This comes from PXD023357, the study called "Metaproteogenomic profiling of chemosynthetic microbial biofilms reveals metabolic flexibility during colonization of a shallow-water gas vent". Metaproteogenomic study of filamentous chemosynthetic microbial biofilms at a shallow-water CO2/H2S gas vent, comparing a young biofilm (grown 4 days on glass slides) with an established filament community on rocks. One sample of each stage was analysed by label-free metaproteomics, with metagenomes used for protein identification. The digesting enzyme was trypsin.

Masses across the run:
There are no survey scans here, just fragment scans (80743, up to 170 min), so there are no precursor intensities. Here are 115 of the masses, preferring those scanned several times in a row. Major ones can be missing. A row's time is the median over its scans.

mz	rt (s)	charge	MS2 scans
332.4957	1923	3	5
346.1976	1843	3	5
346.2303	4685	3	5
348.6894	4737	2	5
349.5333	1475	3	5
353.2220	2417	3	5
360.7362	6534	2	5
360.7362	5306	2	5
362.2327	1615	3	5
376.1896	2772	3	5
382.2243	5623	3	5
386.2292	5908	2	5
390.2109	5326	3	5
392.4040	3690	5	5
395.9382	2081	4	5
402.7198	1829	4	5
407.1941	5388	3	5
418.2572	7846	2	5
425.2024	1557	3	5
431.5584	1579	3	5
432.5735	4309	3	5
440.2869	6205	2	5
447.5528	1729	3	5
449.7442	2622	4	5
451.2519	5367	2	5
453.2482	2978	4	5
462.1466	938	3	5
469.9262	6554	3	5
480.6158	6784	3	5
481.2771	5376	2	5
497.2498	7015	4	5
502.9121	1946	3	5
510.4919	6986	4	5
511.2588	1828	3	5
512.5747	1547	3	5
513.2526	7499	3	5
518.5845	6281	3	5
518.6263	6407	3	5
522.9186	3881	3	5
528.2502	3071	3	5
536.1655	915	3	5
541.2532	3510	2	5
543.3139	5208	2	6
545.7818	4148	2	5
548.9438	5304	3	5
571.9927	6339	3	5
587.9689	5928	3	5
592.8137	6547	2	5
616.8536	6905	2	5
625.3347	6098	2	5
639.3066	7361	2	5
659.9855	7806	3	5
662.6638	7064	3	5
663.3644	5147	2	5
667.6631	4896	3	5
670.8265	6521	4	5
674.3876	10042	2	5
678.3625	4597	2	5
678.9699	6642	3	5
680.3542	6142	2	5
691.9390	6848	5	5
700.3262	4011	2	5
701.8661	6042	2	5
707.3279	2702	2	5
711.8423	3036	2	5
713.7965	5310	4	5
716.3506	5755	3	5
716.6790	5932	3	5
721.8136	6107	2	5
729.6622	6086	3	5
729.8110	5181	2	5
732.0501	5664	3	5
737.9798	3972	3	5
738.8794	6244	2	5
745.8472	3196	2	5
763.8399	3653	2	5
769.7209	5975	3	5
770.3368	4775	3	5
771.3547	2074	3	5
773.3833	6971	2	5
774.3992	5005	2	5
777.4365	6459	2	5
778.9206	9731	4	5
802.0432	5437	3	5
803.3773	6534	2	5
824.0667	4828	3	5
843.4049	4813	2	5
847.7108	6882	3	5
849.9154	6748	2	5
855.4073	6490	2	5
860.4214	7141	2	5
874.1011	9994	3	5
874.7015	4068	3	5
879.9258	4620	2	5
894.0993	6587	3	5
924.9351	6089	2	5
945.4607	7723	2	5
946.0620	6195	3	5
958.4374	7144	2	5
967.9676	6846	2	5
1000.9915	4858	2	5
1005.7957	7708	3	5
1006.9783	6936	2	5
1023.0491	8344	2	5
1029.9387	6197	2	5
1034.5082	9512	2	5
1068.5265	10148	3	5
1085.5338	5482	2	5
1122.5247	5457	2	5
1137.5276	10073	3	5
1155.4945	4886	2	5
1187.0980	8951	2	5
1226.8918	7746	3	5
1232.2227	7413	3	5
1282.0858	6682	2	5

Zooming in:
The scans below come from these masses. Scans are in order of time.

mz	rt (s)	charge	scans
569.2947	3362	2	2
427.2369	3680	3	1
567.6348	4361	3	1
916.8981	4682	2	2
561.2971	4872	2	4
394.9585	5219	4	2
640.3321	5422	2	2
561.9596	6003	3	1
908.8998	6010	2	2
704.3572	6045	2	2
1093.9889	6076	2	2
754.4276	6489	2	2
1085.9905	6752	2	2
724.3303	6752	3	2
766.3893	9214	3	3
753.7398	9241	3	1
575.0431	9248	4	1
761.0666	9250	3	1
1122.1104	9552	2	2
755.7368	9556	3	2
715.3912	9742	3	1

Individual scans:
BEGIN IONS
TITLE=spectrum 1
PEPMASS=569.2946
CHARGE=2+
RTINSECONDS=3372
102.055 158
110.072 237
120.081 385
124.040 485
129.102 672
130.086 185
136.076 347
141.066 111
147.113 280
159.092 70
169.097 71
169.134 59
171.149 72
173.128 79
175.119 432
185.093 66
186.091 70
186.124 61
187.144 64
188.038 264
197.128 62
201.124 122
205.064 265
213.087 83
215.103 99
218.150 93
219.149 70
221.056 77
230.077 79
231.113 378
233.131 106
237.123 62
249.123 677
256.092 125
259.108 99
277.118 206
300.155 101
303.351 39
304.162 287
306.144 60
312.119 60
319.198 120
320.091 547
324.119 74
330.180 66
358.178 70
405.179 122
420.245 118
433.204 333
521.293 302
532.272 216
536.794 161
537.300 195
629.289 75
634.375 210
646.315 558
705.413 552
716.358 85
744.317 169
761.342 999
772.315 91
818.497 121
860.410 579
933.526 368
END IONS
Fragment assignments: y1+ = 147.11 | y2+ = 218.15 | y3+ = 319.20 | y4+ = 420.25 | y5+ = 521.29 | y6+ = 634.38 | y7+ = 705.41 | y8+ = 818.50 | y9+ = 933.53 | b2+ = 205.06 | b3+ = 320.09 | y1-H2O+ = 129.10 | y1-NH3+ = 130.09 | y2-NH3+ = 201.12 | y10-NH3++ = 532.27 | b2-CH4SO+ = 141.07 | b3-CH4SO+ = 256.09 | internal DIA = 300.16
Best match: GM(+15.99)DIAITTTAK
Reliability: 0.99

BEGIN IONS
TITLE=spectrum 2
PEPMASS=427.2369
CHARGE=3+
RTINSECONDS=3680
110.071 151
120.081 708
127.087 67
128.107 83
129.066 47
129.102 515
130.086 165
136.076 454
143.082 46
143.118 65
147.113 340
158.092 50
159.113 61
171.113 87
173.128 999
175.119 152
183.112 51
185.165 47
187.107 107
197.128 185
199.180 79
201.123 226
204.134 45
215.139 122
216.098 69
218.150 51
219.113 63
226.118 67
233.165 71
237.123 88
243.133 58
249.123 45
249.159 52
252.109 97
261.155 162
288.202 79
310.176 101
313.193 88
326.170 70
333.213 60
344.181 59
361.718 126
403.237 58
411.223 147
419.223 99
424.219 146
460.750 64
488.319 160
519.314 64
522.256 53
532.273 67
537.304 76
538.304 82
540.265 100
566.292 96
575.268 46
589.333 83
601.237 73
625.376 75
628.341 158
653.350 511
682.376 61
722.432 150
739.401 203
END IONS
Fragment assignments: no ion series assigned
Best match: not identified

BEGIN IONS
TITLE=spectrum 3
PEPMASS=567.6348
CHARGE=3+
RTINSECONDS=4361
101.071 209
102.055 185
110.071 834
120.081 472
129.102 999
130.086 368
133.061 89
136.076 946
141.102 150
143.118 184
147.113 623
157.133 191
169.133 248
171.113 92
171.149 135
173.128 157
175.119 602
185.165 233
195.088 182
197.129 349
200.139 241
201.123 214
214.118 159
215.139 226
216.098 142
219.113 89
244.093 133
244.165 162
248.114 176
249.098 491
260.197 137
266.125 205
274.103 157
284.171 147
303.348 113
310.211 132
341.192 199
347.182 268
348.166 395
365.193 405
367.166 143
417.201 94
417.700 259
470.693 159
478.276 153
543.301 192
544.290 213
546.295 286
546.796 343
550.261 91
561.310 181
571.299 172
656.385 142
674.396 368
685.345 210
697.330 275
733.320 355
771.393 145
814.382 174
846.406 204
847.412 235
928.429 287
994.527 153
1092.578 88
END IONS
Fragment assignments: y1+ = 147.11 | y2+ = 284.17 | y3+ = 341.19 | y5+ = 571.30 | y6+ = 685.35 | y7+ = 814.38 | y8+ = 928.43 | b2+ = 266.13 | b3+ = 365.19 | b5+ = 561.31 | b6+ = 674.40 | y1-H2O+ = 129.10 | y1-NH3+ = 130.09 | b2-H2O+ = 248.11 | b2-NH3+ = 249.10 | b3-H2O+ = 347.18 | b3-NH3+ = 348.17 | b5-H2O+ = 543.30 | b5-NH3+ = 544.29 | b6-H2O+ = 656.39 | a1+ = 101.07 | internal PVL = 310.21 | Imm-E = 102.06 | Imm-H = 110.07
Best match: QHVPVLVNENMVGHK
Reliability: 0.99

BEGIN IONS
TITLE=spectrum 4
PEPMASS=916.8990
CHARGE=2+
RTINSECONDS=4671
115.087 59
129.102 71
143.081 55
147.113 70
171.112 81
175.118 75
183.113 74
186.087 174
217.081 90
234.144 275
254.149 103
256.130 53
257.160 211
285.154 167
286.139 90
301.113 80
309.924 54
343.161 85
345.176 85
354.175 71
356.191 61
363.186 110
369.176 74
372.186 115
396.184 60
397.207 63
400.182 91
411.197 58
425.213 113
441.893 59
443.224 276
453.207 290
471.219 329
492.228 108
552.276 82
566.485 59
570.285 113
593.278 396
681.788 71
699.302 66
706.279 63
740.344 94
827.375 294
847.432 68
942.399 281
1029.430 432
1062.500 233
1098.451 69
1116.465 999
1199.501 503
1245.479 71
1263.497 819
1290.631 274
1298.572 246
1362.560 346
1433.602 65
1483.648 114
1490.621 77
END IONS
Fragment assignments: y1+ = 147.11 | y2+ = 234.14 | y3+ = 363.19 | y4+ = 492.23 | y5+ = 593.28 | y6+ = 740.34 | y7+ = 827.38 | y8+ = 942.40 | y9+ = 1029.43 | y10+ = 1116.47 | y11+ = 1263.50 | y12+ = 1362.56 | y12++ = 681.79 | y13+ = 1433.60 | y14+ = 1490.62 | b3+ = 286.14 | b4+ = 343.16 | b5+ = 400.18 | b6+ = 471.22 | b7+ = 570.29 | y1-H2O+ = 129.10 | y3-H2O+ = 345.18 | y10-H2O+ = 1098.45 | y11-CH4SO+ = 1199.50 | y11-H2O+ = 1245.48 | y12-CH4SO+ = 1298.57 | y15-CH4SO+ = 1483.65 | b6-H2O+ = 453.21 | b7-H2O+ = 552.28 | b8-H2O+ = 699.30 | a5+ = 372.19 | a6+ = 443.22 | internal GL = 171.11 | internal GGA = 186.09 | internal ES = 217.08 | internal GLGG = 285.15
Best match: DGLGGAVM(+15.99)SSDSFTEESK
Reliability: 0.99

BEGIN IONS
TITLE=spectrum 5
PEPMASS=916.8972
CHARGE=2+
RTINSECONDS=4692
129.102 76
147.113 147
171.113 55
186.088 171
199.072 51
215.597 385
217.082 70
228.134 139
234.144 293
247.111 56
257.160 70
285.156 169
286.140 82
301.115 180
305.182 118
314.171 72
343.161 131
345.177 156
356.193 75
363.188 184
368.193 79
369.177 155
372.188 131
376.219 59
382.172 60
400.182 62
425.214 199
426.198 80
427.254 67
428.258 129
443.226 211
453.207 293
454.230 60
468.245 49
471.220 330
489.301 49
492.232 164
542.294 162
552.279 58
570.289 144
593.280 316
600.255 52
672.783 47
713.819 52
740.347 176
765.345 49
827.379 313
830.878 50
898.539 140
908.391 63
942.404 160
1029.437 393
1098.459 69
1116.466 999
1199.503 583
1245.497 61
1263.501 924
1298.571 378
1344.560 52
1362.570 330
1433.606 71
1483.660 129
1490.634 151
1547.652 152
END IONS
Same precursor as scan 4 and at about the same time. The peaks in common include that scan's y7+, y8+, y9+, y10+, y11+, y12+, y13+ and y14+.
Fragment assignments: y1+ = 147.11 | y2+ = 234.14 | y3+ = 363.19 | y4+ = 492.23 | y5+ = 593.28 | y6+ = 740.35 | y7+ = 827.38 | y8+ = 942.40 | y9+ = 1029.44 | y10+ = 1116.47 | y11+ = 1263.50 | y12+ = 1362.57 | y13+ = 1433.61 | y14+ = 1490.63 | y15+ = 1547.65 | y16++ = 830.88 | b3+ = 286.14 | b4+ = 343.16 | b5+ = 400.18 | b6+ = 471.22 | b7+ = 570.29 | y1-H2O+ = 129.10 | y3-H2O+ = 345.18 | y10-H2O+ = 1098.46 | y11-CH4SO+ = 1199.50 | y11-H2O+ = 1245.50 | y12-CH4SO+ = 1298.57 | y12-H2O+ = 1344.56 | y12-H2O++ = 672.78 | y15-CH4SO+ = 1483.66 | b5-H2O+ = 382.17 | b6-H2O+ = 453.21 | b7-H2O+ = 552.28 | a5+ = 372.19 | a6+ = 443.23 | a7+ = 542.29 | precursor-NH3++ = 908.39 | internal GL = 171.11 | internal GGA = 186.09 | internal ES-H2O = 199.07 | internal ES = 217.08 | internal GLG = 228.13 | internal VM(+15.99) = 247.11 | internal GLGG = 285.16
Best match: DGLGGAVM(+15.99)SSDSFTEESK
Reliability: 0.99

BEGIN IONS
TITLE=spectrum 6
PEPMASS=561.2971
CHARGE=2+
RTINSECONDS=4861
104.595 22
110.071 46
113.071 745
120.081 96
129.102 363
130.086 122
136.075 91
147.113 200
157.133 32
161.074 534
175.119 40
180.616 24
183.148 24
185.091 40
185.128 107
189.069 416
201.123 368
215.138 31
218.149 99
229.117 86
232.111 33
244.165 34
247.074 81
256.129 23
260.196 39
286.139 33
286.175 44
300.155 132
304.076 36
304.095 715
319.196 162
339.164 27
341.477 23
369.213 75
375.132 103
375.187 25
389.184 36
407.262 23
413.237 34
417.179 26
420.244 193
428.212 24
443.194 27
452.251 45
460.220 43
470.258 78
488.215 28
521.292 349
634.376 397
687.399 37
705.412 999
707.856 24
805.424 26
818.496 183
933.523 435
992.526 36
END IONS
Against scan 1, the neutral mass is about 15.99 Da lighter. Recurring here: that scan's y2+, y3+, y4+, y5+, y6+, y7+, y8+ and y9+. Shifted by that mass: scan 1's b2+ to 189.07, b3+ to 304.10.
Fragment assignments: y1+ = 147.11 | y2+ = 218.15 | y3+ = 319.20 | y4+ = 420.24 | y5+ = 521.29 | y6+ = 634.38 | y7+ = 705.41 | y8+ = 818.50 | y9+ = 933.52 | b2+ = 189.07 | b3+ = 304.10 | b4+ = 417.18 | b5+ = 488.22 | y1-H2O+ = 129.10 | y1-NH3+ = 130.09 | y2-NH3+ = 201.12 | y7-H2O+ = 687.40 | a2+ = 161.07 | a4+ = 389.18 | a5+ = 460.22 | internal IA-CO = 157.13 | internal IA = 185.13 | internal IT = 215.14 | internal DI = 229.12 | internal MD = 247.07 | internal AIT = 286.18 | internal DIA = 300.16 | internal TTTA = 375.19 | internal DIAI = 413.24
Best match: GMDIAITTTAK
Reliability: 0.99

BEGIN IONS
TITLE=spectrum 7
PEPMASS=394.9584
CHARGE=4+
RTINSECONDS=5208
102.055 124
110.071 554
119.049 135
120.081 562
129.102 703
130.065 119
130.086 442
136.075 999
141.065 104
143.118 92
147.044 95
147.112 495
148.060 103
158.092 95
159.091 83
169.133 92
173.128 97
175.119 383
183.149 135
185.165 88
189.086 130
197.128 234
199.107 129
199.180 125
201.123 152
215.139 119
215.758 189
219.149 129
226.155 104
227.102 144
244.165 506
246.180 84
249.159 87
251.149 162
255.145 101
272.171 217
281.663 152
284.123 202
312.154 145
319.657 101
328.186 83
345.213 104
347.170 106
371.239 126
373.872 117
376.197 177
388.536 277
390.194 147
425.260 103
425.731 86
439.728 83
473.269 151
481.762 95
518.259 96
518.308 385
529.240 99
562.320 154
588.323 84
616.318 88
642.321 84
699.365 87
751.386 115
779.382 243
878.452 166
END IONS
Fragment assignments: y1+ = 147.11 | y2+ = 244.17 | y3+ = 345.21 | y5+ = 473.27 | y7+ = 699.37 | b4+ = 529.24 | b5+ = 642.32 | b6+ = 779.38 | b6++ = 390.19 | b7+ = 878.45 | b7++ = 439.73 | y1-H2O+ = 129.10 | y1-NH3+ = 130.09 | y2-H2O+ = 226.16 | y3-NH3+ = 328.19 | a6+ = 751.39 | internal PEG = 284.12 | Imm-E = 102.06 | Imm-H = 110.07 | Imm-F = 120.08
Best match: FDLH(+15.99)IHVPEGATPK
Reliability: 0.55
Other contenders: FDIH(+15.99)IHVPEGATPK (0.15)

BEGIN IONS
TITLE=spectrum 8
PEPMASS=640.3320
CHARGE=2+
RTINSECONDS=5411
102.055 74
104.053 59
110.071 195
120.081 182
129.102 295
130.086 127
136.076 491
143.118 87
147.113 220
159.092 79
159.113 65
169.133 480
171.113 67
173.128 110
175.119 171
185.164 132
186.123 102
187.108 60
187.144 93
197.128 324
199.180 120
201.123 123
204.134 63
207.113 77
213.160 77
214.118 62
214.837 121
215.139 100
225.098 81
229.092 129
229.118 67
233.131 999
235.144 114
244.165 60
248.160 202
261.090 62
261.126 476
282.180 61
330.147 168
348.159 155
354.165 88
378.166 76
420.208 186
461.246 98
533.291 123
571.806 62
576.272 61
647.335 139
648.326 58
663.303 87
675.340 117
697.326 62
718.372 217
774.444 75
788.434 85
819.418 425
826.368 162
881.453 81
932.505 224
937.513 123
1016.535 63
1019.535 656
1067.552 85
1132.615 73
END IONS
Fragment assignments: y1+ = 147.11 | y2+ = 248.16 | y4+ = 420.21 | y5+ = 533.29 | y6+ = 647.34 | y7+ = 718.37 | y8+ = 819.42 | y9+ = 932.51 | y10+ = 1019.54 | y11+ = 1132.62 | b2+ = 261.13 | b3+ = 348.16 | b4+ = 461.25 | y1-H2O+ = 129.10 | y1-NH3+ = 130.09 | b2-CH4SO+ = 197.13 | b3-H2O+ = 330.15 | a2+ = 233.13 | internal LG-CO = 143.12 | internal LG = 171.11 | internal LS-CO = 173.13 | internal IT-CO = 187.14 | internal LS = 201.12 | internal IT = 215.14 | Imm-M = 104.05
Best match: M(+15.99)LSITANLGDTK
Reliability: 0.99

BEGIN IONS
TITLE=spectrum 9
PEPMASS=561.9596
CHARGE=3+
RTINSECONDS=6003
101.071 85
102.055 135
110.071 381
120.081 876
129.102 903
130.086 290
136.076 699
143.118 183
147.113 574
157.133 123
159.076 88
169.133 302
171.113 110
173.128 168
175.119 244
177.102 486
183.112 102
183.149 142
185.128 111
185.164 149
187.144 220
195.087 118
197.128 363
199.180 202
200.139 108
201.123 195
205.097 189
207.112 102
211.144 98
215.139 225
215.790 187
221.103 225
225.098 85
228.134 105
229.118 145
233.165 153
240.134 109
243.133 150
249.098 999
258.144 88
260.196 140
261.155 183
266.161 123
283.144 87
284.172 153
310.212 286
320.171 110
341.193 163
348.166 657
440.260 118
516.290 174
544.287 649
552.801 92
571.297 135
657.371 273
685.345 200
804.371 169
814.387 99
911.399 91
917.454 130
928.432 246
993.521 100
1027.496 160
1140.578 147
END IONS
Compared with scan 3, this peptide measures about 17.03 Da lighter. Shared peaks include that scan's y1+, y2+, y3+, y5+, y6+, y7+ and y8+. Moved by the same mass: that scan's b2+ to 249.10, b3+ to 348.17, b5+ to 544.29, b6+ to 657.37.
Fragment assignments: y1+ = 147.11 | y2+ = 284.17 | y3+ = 341.19 | y4+ = 440.26 | y5+ = 571.30 | y6+ = 685.35 | y7+ = 814.39 | y8+ = 928.43 | y9+ = 1027.50 | y10+ = 1140.58 | b2+ = 249.10 | b3+ = 348.17 | b5+ = 544.29 | b6+ = 657.37 | y1-H2O+ = 129.10 | y1-NH3+ = 130.09 | y2-H2O+ = 266.16 | y8-NH3+ = 911.40 | a2+ = 221.10 | a3+ = 320.17 | a5+ = 516.29 | internal PVL = 310.21 | Imm-Q = 101.07 | Imm-E = 102.06 | Imm-H = 110.07
Best match: (-17.03)-QHVPVLVNENMVGHK
Reliability: 0.99

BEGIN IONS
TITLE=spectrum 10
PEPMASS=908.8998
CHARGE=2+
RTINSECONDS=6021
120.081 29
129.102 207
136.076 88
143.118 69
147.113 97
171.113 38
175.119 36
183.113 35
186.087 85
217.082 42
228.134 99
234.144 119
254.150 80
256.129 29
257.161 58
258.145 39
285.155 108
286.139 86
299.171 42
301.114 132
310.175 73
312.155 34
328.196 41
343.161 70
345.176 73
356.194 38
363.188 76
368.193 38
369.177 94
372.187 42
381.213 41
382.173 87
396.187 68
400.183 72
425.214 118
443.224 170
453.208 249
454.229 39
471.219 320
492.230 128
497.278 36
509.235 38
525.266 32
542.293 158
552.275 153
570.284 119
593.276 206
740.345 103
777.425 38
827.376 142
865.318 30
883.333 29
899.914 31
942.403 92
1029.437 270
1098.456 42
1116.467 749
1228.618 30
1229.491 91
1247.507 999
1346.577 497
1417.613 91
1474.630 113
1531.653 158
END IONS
Against scan 5, this peptide measures about 15.99 Da lighter. Shared peaks include that scan's y3+, y4+, y5+, y6+, y7+, y8+, y9+ and y10+. Shifted by that mass: that scan's y11+ to 1247.51, y12+ to 1346.58, y13+ to 1417.61, y14+ to 1474.63, y15+ to 1531.65.
Fragment assignments: y1+ = 147.11 | y2+ = 234.14 | y3+ = 363.19 | y4+ = 492.23 | y5+ = 593.28 | y6+ = 740.35 | y7+ = 827.38 | y8+ = 942.40 | y9+ = 1029.44 | y10+ = 1116.47 | y11+ = 1247.51 | y12+ = 1346.58 | y13+ = 1417.61 | y14+ = 1474.63 | y15+ = 1531.65 | b3+ = 286.14 | b4+ = 343.16 | b5+ = 400.18 | b6+ = 471.22 | b7+ = 570.28 | y1-H2O+ = 129.10 | y3-H2O+ = 345.18 | y10-H2O+ = 1098.46 | y11-H2O+ = 1229.49 | b5-H2O+ = 382.17 | b6-H2O+ = 453.21 | b7-H2O+ = 552.28 | a3+ = 258.15 | a5+ = 372.19 | a6+ = 443.22 | a7+ = 542.29 | internal GL-CO = 143.12 | internal GL = 171.11 | internal GGA = 186.09 | internal ES = 217.08 | internal GLG = 228.13 | internal GLGG = 285.16 | internal LGGA = 299.17 | Imm-F = 120.08
Best match: DGLGGAVMSSDSFTEESK
Reliability: 0.99

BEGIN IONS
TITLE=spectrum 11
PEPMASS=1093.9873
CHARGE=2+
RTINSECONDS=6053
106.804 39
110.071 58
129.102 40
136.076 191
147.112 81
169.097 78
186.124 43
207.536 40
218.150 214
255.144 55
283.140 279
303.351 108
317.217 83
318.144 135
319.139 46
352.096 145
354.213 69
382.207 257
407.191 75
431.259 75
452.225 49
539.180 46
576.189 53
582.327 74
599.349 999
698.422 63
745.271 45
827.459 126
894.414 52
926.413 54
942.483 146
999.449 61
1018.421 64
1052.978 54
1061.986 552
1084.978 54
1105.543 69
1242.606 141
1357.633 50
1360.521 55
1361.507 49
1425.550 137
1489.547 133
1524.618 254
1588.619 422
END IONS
Fragment assignments: y1+ = 147.11 | y2+ = 218.15 | y3+ = 317.22 | y4+ = 431.26 | y6+ = 599.35 | y7+ = 698.42 | y8+ = 827.46 | y9+ = 942.48 | y10+ = 1105.54 | y11+ = 1242.61 | y12+ = 1357.63 | y16++ = 926.41 | b4+ = 407.19 | b11+ = 1360.52 | b12+ = 1489.55 | b13+ = 1588.62 | y1-H2O+ = 129.10 | y6-NH3+ = 582.33 | y16-CH4SO++ = 894.41 | b3-H2O+ = 318.14 | b9-CH4SO+ = 1018.42 | b12-CH4SO+ = 1425.55 | b13-CH4SO+ = 1524.62 | precursor-CH4SO++ = 1061.99 | precursor-H2O++ = 1084.98 | internal PA = 169.10 | internal PAN = 283.14 | internal VPAN = 382.21 | internal M(+15.99)EFD = 539.18 | Imm-H = 110.07 | Imm-Y = 136.08
Best match: ATYAM(+15.99)EFDHYDEVPANVAK
Reliability: 0.99

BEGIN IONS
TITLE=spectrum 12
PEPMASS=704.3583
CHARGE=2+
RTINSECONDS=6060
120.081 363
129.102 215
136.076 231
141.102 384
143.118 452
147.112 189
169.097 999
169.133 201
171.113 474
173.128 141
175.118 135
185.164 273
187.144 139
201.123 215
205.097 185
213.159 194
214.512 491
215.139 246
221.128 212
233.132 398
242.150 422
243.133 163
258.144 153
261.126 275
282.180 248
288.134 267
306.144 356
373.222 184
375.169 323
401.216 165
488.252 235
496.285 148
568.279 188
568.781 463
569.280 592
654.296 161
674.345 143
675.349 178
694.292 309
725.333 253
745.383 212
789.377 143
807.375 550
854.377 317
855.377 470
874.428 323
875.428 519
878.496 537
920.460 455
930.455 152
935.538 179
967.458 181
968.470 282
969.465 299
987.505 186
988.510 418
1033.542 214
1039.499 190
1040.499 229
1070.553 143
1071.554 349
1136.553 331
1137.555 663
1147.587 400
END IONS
Fragment assignments: y1+ = 175.12 | y7+ = 694.29 | y8+ = 807.38 | y9+ = 920.46 | y10+ = 1033.54 | y11+ = 1147.59 | b2+ = 261.13 | b3+ = 375.17 | b4+ = 488.25 | a2+ = 233.13
Best match: M(+15.99)INIILC(+57.02)GGSGTR
Reliability: 0.99

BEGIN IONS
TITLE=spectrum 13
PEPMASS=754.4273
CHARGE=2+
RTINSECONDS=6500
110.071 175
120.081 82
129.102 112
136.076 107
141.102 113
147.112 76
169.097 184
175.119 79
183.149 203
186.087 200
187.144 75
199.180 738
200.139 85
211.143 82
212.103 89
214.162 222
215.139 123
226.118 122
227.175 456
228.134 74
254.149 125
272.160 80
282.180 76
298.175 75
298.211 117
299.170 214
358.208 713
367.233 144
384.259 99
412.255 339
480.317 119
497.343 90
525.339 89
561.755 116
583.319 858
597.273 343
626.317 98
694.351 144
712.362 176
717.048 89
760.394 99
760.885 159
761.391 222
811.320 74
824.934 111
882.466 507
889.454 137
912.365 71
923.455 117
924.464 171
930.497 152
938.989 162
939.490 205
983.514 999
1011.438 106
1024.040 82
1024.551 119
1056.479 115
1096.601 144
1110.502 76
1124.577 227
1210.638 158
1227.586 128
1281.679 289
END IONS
Fragment assignments: y1+ = 147.11 | y3+ = 358.21 | y5+ = 583.32 | y6+ = 712.36 | y8+ = 882.47 | y9+ = 983.51 | y10+ = 1096.60 | y11+ = 1210.64 | y12+ = 1281.68 | b2+ = 227.18 | b3+ = 298.21 | b4+ = 412.26 | b5+ = 525.34 | y1-H2O+ = 129.10 | y6-H2O+ = 694.35 | a2+ = 199.18 | a4+ = 384.26 | a5+ = 497.34 | internal AN = 186.09 | internal IT-CO = 187.14 | internal NI-CO = 200.14 | internal PN = 212.10 | internal IT = 215.14 | internal PQ = 226.12 | internal NI = 228.13 | internal ITG-H2O = 254.15 | internal ITG = 272.16 | internal IAN = 299.17
Best match: LIANITGIEPQPNK
Reliability: 0.99

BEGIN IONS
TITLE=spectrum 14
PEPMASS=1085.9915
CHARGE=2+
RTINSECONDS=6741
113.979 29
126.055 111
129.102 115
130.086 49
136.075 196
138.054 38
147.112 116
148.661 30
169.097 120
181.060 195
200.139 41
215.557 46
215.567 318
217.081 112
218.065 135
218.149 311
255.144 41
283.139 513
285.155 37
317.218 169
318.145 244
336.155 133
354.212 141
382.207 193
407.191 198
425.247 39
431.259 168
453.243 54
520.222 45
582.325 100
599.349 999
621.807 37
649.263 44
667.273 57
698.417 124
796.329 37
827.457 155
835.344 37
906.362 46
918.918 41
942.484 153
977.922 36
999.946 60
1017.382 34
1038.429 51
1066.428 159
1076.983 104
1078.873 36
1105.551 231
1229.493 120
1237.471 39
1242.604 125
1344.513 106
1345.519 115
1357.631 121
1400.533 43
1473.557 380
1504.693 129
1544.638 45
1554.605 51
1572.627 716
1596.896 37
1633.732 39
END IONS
Relative to scan 11, this peptide measures about 15.99 Da lighter. The peaks in common include that scan's y4+, y6+, y7+, y8+, y9+, y10+, y11+ and y12+. Moved by the same mass: that scan's b11+ to 1344.51, b12+ to 1473.56, b13+ to 1572.63.
Fragment assignments: y1+ = 147.11 | y2+ = 218.15 | y3+ = 317.22 | y4+ = 431.26 | y6+ = 599.35 | y7+ = 698.42 | y8+ = 827.46 | y9+ = 942.48 | y10+ = 1105.55 | y11+ = 1242.60 | y11++ = 621.81 | y12+ = 1357.63 | y13+ = 1504.69 | y14+ = 1633.73 | y17++ = 999.95 | b3+ = 336.16 | b4+ = 407.19 | b6+ = 667.27 | b9+ = 1066.43 | b10+ = 1229.49 | b11+ = 1344.51 | b12+ = 1473.56 | b13+ = 1572.63 | b14++ = 835.34 | y1-H2O+ = 129.10 | y1-NH3+ = 130.09 | y2-H2O+ = 200.14 | y6-NH3+ = 582.33 | b3-H2O+ = 318.15 | b5-H2O+ = 520.22 | b6-H2O+ = 649.26 | b7-H2O+ = 796.33 | b13-H2O+ = 1554.61 | a9+ = 1038.43 | a13+ = 1544.64 | precursor-H2O++ = 1076.98 | internal PA = 169.10 | internal PAN = 283.14 | internal ANV = 285.16 | internal VPAN = 382.21 | internal PANVA = 453.24 | Imm-Y = 136.08 | b11+ M+1 = 1345.52
Best match: ATYAMEFDHYDEVPANVAK
Reliability: 0.99

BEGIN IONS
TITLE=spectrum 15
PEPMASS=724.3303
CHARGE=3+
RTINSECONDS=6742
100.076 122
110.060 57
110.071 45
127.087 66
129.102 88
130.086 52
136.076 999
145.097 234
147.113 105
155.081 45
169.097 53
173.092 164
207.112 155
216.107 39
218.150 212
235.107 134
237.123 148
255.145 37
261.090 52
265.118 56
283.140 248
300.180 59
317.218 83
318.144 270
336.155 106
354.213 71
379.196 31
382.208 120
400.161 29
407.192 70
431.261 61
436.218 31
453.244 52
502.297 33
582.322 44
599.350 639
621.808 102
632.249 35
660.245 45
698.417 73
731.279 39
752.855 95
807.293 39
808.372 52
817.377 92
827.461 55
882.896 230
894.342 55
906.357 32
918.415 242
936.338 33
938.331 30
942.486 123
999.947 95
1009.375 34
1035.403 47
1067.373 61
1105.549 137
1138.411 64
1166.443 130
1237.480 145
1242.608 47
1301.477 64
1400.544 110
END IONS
The same neutral mass as scan 14, in a different charge state and at about the same time. Recurring here: that scan's y6+, y7+, y8+, y9+, y10+, y11+, y11++ and y17++.
Fragment assignments: y1+ = 147.11 | y2+ = 218.15 | y3+ = 317.22 | y4+ = 431.26 | y5+ = 502.30 | y6+ = 599.35 | y6++ = 300.18 | y7+ = 698.42 | y8+ = 827.46 | y9+ = 942.49 | y10+ = 1105.55 | y11+ = 1242.61 | y11++ = 621.81 | y13++ = 752.86 | y14++ = 817.38 | y15++ = 882.90 | y16++ = 918.42 | y17++ = 999.95 | b2+ = 173.09 | b3+ = 336.16 | b4+ = 407.19 | y1-H2O+ = 129.10 | y1-NH3+ = 130.09 | y6-NH3+ = 582.32 | y14-H2O++ = 808.37 | b2-H2O+ = 155.08 | b3-H2O+ = 318.14 | a2+ = 145.10 | a4+ = 379.20 | internal PA = 169.10 | internal YA-CO = 207.11 | internal YA = 235.11 | internal TY-CO = 237.12 | internal ME = 261.09 | internal TY = 265.12 | internal PAN = 283.14 | internal VPAN = 382.21 | internal FDH = 400.16 | internal PANVA = 453.24 | Imm-H = 110.07 | Imm-Y = 136.08
Best match: ATYAMEFDHYDEVPANVAK
Reliability: 0.99

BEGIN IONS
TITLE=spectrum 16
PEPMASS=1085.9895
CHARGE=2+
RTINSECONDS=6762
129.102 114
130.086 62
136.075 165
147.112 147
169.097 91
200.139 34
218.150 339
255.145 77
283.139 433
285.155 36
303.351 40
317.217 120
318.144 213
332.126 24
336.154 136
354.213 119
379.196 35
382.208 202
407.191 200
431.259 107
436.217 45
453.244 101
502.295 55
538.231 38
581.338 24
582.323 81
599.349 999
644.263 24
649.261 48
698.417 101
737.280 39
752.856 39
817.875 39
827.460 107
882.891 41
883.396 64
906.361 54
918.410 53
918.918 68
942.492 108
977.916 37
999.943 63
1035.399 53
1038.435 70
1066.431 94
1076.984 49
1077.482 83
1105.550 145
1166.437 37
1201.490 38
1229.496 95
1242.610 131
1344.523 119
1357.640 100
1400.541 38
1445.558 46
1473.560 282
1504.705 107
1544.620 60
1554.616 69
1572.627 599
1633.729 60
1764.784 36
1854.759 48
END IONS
The same precursor as scan 14 and at about the same time. Recurring here: that scan's y8+, y9+, y10+, y11+, y12+, y13+, y14+ and y17++.
Fragment assignments: y1+ = 147.11 | y2+ = 218.15 | y3+ = 317.22 | y4+ = 431.26 | y5+ = 502.30 | y6+ = 599.35 | y7+ = 698.42 | y8+ = 827.46 | y9+ = 942.49 | y10+ = 1105.55 | y11+ = 1242.61 | y12+ = 1357.64 | y13+ = 1504.71 | y13++ = 752.86 | y14+ = 1633.73 | y15+ = 1764.78 | y15++ = 882.89 | y16++ = 918.41 | y17++ = 999.94 | b3+ = 336.15 | b4+ = 407.19 | b5+ = 538.23 | b9+ = 1066.43 | b10+ = 1229.50 | b11+ = 1344.52 | b12+ = 1473.56 | b12++ = 737.28 | b13+ = 1572.63 | b16+ = 1854.76 | y1-H2O+ = 129.10 | y1-NH3+ = 130.09 | y2-H2O+ = 200.14 | y6-NH3+ = 582.32 | b3-H2O+ = 318.14 | b6-H2O+ = 649.26 | b13-H2O+ = 1554.62 | a4+ = 379.20 | a9+ = 1038.44 | a10+ = 1201.49 | a12+ = 1445.56 | precursor-H2O++ = 1076.98 | precursor-NH3++ = 1077.48 | internal PA = 169.10 | internal PAN = 283.14 | internal ANV = 285.16 | internal AME = 332.13 | internal VPAN = 382.21 | internal PANVA = 453.24 | Imm-Y = 136.08 | y15++ M+1 = 883.40 | y16++ M+1 = 918.92
Best match: ATYAMEFDHYDEVPANVAK
Reliability: 0.99

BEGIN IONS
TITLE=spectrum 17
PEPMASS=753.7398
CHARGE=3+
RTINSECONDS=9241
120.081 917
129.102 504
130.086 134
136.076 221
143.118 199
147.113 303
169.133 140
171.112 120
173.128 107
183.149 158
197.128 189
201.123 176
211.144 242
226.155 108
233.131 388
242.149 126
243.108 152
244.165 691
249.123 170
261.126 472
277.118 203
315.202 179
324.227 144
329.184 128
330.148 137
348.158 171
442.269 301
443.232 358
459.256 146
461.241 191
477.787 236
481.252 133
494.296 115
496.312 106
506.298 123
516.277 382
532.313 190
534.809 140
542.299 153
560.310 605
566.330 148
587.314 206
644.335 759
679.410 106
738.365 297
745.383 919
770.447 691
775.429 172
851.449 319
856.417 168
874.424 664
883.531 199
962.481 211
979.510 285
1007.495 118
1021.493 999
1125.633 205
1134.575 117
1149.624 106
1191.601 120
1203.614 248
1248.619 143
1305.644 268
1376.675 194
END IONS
Fragment assignments: y1+ = 147.11 | y2+ = 244.17 | y3+ = 315.20 | y5+ = 459.26 | y6+ = 516.28 | y7+ = 587.31 | y8+ = 644.34 | y9+ = 745.38 | y10+ = 874.42 | y11+ = 1021.49 | y12+ = 1134.58 | y13+ = 1191.60 | y14+ = 1248.62 | y15+ = 1305.64 | y16+ = 1376.68 | b2+ = 261.13 | b3+ = 348.16 | b4+ = 461.24 | b5+ = 560.31 | b7+ = 770.45 | b8+ = 883.53 | b12+ = 1125.63 | y1-H2O+ = 129.10 | y1-NH3+ = 130.09 | y2-H2O+ = 226.16 | y10-H2O+ = 856.42 | b2-CH4SO+ = 197.13 | b3-H2O+ = 330.15 | b4-H2O+ = 443.23 | b5-CH4SO+ = 496.31 | b5-H2O+ = 542.30 | a2+ = 233.13 | a5+ = 532.31 | internal GL-CO = 143.12 | internal GL = 171.11 | internal LS-CO = 173.13 | internal PL-CO = 183.15 | internal LS = 201.12 | internal PL = 211.14 | internal LAG = 242.15 | internal AGGG = 243.11 | internal FE-CO = 249.12 | internal FE = 277.12 | internal PLL = 324.23 | Imm-F = 120.08
Best match: M(+15.99)LSIVPLLAGGGLFETGAGGSAPK
Reliability: 0.99

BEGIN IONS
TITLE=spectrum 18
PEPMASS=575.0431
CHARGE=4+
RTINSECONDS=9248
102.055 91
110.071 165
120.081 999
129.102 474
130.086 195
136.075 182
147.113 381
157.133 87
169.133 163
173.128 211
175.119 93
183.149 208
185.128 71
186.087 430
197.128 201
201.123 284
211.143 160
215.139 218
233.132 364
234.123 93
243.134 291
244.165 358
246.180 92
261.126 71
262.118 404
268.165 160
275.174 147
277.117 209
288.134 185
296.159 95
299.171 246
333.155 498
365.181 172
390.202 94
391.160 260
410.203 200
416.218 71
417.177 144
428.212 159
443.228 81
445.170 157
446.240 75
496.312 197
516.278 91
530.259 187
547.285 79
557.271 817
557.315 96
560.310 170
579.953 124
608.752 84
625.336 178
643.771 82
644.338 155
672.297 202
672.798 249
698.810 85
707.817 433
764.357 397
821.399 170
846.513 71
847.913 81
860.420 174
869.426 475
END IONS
Fragment assignments: y1+ = 147.11 | y2+ = 244.17 | y6+ = 516.28 | y8+ = 644.34 | y15++ = 672.30 | y16++ = 707.82 | y17++ = 764.36 | y19++ = 869.43 | b2+ = 261.13 | b5+ = 560.31 | y1-H2O+ = 129.10 | y1-NH3+ = 130.09 | y16-H2O++ = 698.81 | y19-H2O++ = 860.42 | b2-CH4SO+ = 197.13 | b4-H2O+ = 443.23 | b5-CH4SO+ = 496.31 | a2+ = 233.13 | internal AGG = 186.09 | internal LAGG = 299.17 | Imm-F = 120.08 | y15++ M+1 = 672.80
Best match: M(+15.99)LSIVPLLAGGGLFETGAGGSAPK, carrying a calcium ion in place of two protons (+37.947 Da) at an undetermined site
Reliability: 0.40

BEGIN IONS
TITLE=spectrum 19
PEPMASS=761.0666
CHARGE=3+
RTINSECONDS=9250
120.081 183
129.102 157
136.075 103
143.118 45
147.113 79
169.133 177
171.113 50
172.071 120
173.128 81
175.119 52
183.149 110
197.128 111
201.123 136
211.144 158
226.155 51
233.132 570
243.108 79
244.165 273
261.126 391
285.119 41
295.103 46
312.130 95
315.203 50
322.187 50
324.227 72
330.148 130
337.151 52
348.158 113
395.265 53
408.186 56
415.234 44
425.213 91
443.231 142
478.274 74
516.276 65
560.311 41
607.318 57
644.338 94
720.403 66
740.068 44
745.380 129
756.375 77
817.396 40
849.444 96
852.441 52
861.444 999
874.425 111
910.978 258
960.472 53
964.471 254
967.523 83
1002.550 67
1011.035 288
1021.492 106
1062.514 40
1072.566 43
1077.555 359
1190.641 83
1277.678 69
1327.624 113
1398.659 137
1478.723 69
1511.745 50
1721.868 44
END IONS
Fragment assignments: no ion series assigned
Best match: no reliable match

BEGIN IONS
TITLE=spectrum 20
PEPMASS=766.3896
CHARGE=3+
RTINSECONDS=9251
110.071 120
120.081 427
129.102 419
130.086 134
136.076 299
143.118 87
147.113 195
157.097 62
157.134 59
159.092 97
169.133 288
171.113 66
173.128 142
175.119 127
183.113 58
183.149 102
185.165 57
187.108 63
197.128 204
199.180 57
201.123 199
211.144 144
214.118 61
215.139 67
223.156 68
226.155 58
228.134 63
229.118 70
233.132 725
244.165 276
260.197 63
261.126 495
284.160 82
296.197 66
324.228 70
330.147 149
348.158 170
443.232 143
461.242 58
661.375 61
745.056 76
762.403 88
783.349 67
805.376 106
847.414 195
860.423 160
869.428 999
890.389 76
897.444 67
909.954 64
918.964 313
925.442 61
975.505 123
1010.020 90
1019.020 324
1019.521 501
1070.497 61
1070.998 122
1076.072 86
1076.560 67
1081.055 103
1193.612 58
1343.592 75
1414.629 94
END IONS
Fragment assignments: y1+ = 147.11 | y2+ = 244.17 | y15+ = 1343.59 | y16+ = 1414.63 | y19++ = 869.43 | y20++ = 918.96 | y21++ = 975.51 | y22++ = 1019.02 | b2+ = 261.13 | b3+ = 348.16 | b4+ = 461.24 | y1-H2O+ = 129.10 | y1-NH3+ = 130.09 | y2-H2O+ = 226.16 | y19-H2O++ = 860.42 | y20-H2O++ = 909.95 | y22-H2O++ = 1010.02 | b2-CH4SO+ = 197.13 | b3-CH4SO+ = 284.16 | b3-H2O+ = 330.15 | b4-H2O+ = 443.23 | a2+ = 233.13 | precursor-CH4SO+++ = 745.06 | internal GL-CO = 143.12 | internal GL = 171.11 | internal LS-CO = 173.13 | internal LS-H2O = 183.11 | internal PL-CO = 183.15 | internal LS = 201.12 | internal PL = 211.14 | internal GGL = 228.13 | internal PLL = 324.23 | Imm-F = 120.08 | y22++ M+1 = 1019.52
Best match: M(+15.99)LSIVPLLAGGGLFETGAGGSAPK plus a calcium ion in place of two protons (+37.947 Da), site not determined
Reliability: 0.40

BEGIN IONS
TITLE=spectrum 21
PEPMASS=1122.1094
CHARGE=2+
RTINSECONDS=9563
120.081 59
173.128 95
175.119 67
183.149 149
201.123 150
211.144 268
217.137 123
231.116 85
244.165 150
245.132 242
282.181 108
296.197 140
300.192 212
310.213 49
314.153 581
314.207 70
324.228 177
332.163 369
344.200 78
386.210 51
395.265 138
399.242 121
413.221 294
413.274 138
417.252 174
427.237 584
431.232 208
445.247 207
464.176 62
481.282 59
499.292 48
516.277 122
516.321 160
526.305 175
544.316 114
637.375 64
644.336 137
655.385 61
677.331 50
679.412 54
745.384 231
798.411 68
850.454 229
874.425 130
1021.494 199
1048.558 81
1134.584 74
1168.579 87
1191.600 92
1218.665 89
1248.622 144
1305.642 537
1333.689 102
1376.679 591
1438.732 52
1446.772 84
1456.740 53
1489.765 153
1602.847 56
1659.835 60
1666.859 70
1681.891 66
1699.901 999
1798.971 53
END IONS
Compared with scan 17, the neutral mass is about 15.99 Da lighter. Recurring here: scan 17's y9+, y10+, y11+, y12+, y13+, y14+, y15+ and y16+. Moved by the same mass: that scan's b2+ to 245.13, b3+ to 332.16, b4+ to 445.25, b5+ to 544.32.
Fragment assignments: y2+ = 244.17 | y6+ = 516.28 | y8+ = 644.34 | y9+ = 745.38 | y10+ = 874.43 | y11+ = 1021.49 | y12+ = 1134.58 | y13+ = 1191.60 | y14+ = 1248.62 | y15+ = 1305.64 | y16+ = 1376.68 | y17+ = 1489.77 | y18+ = 1602.85 | y19+ = 1699.90 | y19++ = 850.45 | y20+ = 1798.97 | b2+ = 245.13 | b3+ = 332.16 | b4+ = 445.25 | b5+ = 544.32 | y19-H2O+ = 1681.89 | b3-H2O+ = 314.15 | b4-H2O+ = 427.24 | b5-H2O+ = 526.31 | a2+ = 217.14 | a4+ = 417.25 | a5+ = 516.32 | internal LS-CO = 173.13 | internal PL-CO = 183.15 | internal LS = 201.12 | internal PL = 211.14 | internal SIV-H2O = 282.18 | internal LSI-H2O = 296.20 | internal SIV = 300.19 | internal IVP = 310.21 | internal LSI = 314.21 | internal PLL = 324.23 | internal PLLA = 395.27 | internal LSIV = 413.27 | Imm-F = 120.08
Best match: MLSIVPLLAGGGLFETGAGGSAPK
Reliability: 0.99

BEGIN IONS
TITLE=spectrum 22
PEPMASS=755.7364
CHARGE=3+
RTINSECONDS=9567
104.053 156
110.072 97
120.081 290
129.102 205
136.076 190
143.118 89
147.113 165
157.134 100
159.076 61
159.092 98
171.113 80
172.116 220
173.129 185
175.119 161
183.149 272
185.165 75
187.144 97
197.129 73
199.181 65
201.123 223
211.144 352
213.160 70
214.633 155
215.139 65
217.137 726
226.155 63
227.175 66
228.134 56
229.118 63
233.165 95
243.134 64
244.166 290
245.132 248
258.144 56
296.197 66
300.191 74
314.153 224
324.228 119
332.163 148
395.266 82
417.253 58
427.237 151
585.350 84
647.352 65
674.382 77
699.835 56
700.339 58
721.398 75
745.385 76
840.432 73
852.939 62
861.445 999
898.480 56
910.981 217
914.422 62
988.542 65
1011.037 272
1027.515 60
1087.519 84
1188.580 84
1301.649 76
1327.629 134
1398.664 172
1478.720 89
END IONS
Fragment assignments: y1+ = 147.11 | y2+ = 244.17 | y9+ = 745.39 | y15+ = 1327.63 | y16+ = 1398.66 | y16++ = 699.84 | y19++ = 861.45 | y20++ = 910.98 | y22++ = 1011.04 | b2+ = 245.13 | b3+ = 332.16 | y1-H2O+ = 129.10 | y2-H2O+ = 226.16 | y19-NH3++ = 852.94 | b3-H2O+ = 314.15 | b4-H2O+ = 427.24 | a2+ = 217.14 | internal GL-CO = 143.12 | internal TG = 159.08 | internal GL = 171.11 | internal LS-CO = 173.13 | internal PL-CO = 183.15 | internal IV-CO = 185.17 | internal VP = 197.13 | internal LL-CO = 199.18 | internal LS = 201.12 | internal PL = 211.14 | internal IV = 213.16 | internal LL = 227.18 | internal GGL = 228.13 | internal SIV = 300.19 | internal PLL = 324.23 | internal PLLA = 395.27 | Imm-M = 104.05 | Imm-F = 120.08 | y16++ M+1 = 700.34
Best match: MLSIVPLLAGGGLFETGAGGSAPK, carrying a sodium ion in place of a proton (+21.982 Da) at an undetermined site
Reliability: 0.40

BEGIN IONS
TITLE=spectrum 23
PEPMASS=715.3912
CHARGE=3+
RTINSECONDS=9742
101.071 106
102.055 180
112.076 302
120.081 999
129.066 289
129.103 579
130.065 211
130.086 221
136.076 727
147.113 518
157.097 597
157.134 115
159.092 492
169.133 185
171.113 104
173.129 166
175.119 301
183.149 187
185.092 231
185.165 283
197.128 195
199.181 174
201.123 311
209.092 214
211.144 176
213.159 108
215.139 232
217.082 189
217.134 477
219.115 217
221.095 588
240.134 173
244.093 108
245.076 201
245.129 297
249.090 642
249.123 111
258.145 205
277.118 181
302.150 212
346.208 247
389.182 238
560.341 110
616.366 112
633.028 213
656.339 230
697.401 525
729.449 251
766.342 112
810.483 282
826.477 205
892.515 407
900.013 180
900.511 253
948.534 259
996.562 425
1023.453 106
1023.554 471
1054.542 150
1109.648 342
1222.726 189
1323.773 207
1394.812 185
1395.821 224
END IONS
Fragment assignments: y1+ = 147.11 | y3+ = 346.21 | y5+ = 560.34 | y6+ = 697.40 | y7+ = 810.48 | y8+ = 996.56 | y9+ = 1109.65 | y10+ = 1222.73 | y11+ = 1323.77 | y12+ = 1394.81 | y15++ = 826.48 | y16++ = 900.01 | y17++ = 948.53 | b2+ = 249.09 | y1-H2O+ = 129.10 | y1-NH3+ = 130.09 | y2-NH3+ = 258.15 | b2-CH4SO+ = 185.09 | a2+ = 221.10 | internal PFG = 302.15 | internal PFGS = 389.18 | Imm-Q = 101.07 | Imm-F = 120.08 | Imm-W = 159.09 | y16++ M+1 = 900.51 | y12+ M+1 = 1395.82
Best match: M(+15.99)TPFGSLATLLWLHTLAQK
Reliability: 0.99

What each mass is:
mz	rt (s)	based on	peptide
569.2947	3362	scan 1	GM(+15.99)DIAITTTAK
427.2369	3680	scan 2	no label
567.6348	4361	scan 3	QHVPVLVNENMVGHK
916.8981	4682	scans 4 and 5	DGLGGAVM(+15.99)SSDSFTEESK
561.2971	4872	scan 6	GMDIAITTTAK
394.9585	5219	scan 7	FDLH(+15.99)IHVPEGATPK (uncertain)
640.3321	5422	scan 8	M(+15.99)LSITANLGDTK
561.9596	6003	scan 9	(-17.03)-QHVPVLVNENMVGHK
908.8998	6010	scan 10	DGLGGAVMSSDSFTEESK
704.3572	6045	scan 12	M(+15.99)INIILC(+57.02)GGSGTR
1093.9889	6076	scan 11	ATYAM(+15.99)EFDHYDEVPANVAK
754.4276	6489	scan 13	LIANITGIEPQPNK
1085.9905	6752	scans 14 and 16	ATYAMEFDHYDEVPANVAK
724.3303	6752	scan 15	ATYAMEFDHYDEVPANVAK
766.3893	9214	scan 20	M(+15.99)LSIVPLLAGGGLFETGAGGSAPK, carrying a calcium ion in place of two protons (+37.947 Da) at an undetermined site (only a guess)
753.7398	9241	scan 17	M(+15.99)LSIVPLLAGGGLFETGAGGSAPK
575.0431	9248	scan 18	M(+15.99)LSIVPLLAGGGLFETGAGGSAPK, carrying a calcium ion in place of two protons (+37.947 Da) at an undetermined site (only a guess)
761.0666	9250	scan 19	no label
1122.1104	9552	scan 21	MLSIVPLLAGGGLFETGAGGSAPK
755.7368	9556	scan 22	MLSIVPLLAGGGLFETGAGGSAPK, carrying a sodium ion in place of a proton (+21.982 Da) at an undetermined site (only a guess)
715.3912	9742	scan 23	M(+15.99)TPFGSLATLLWLHTLAQK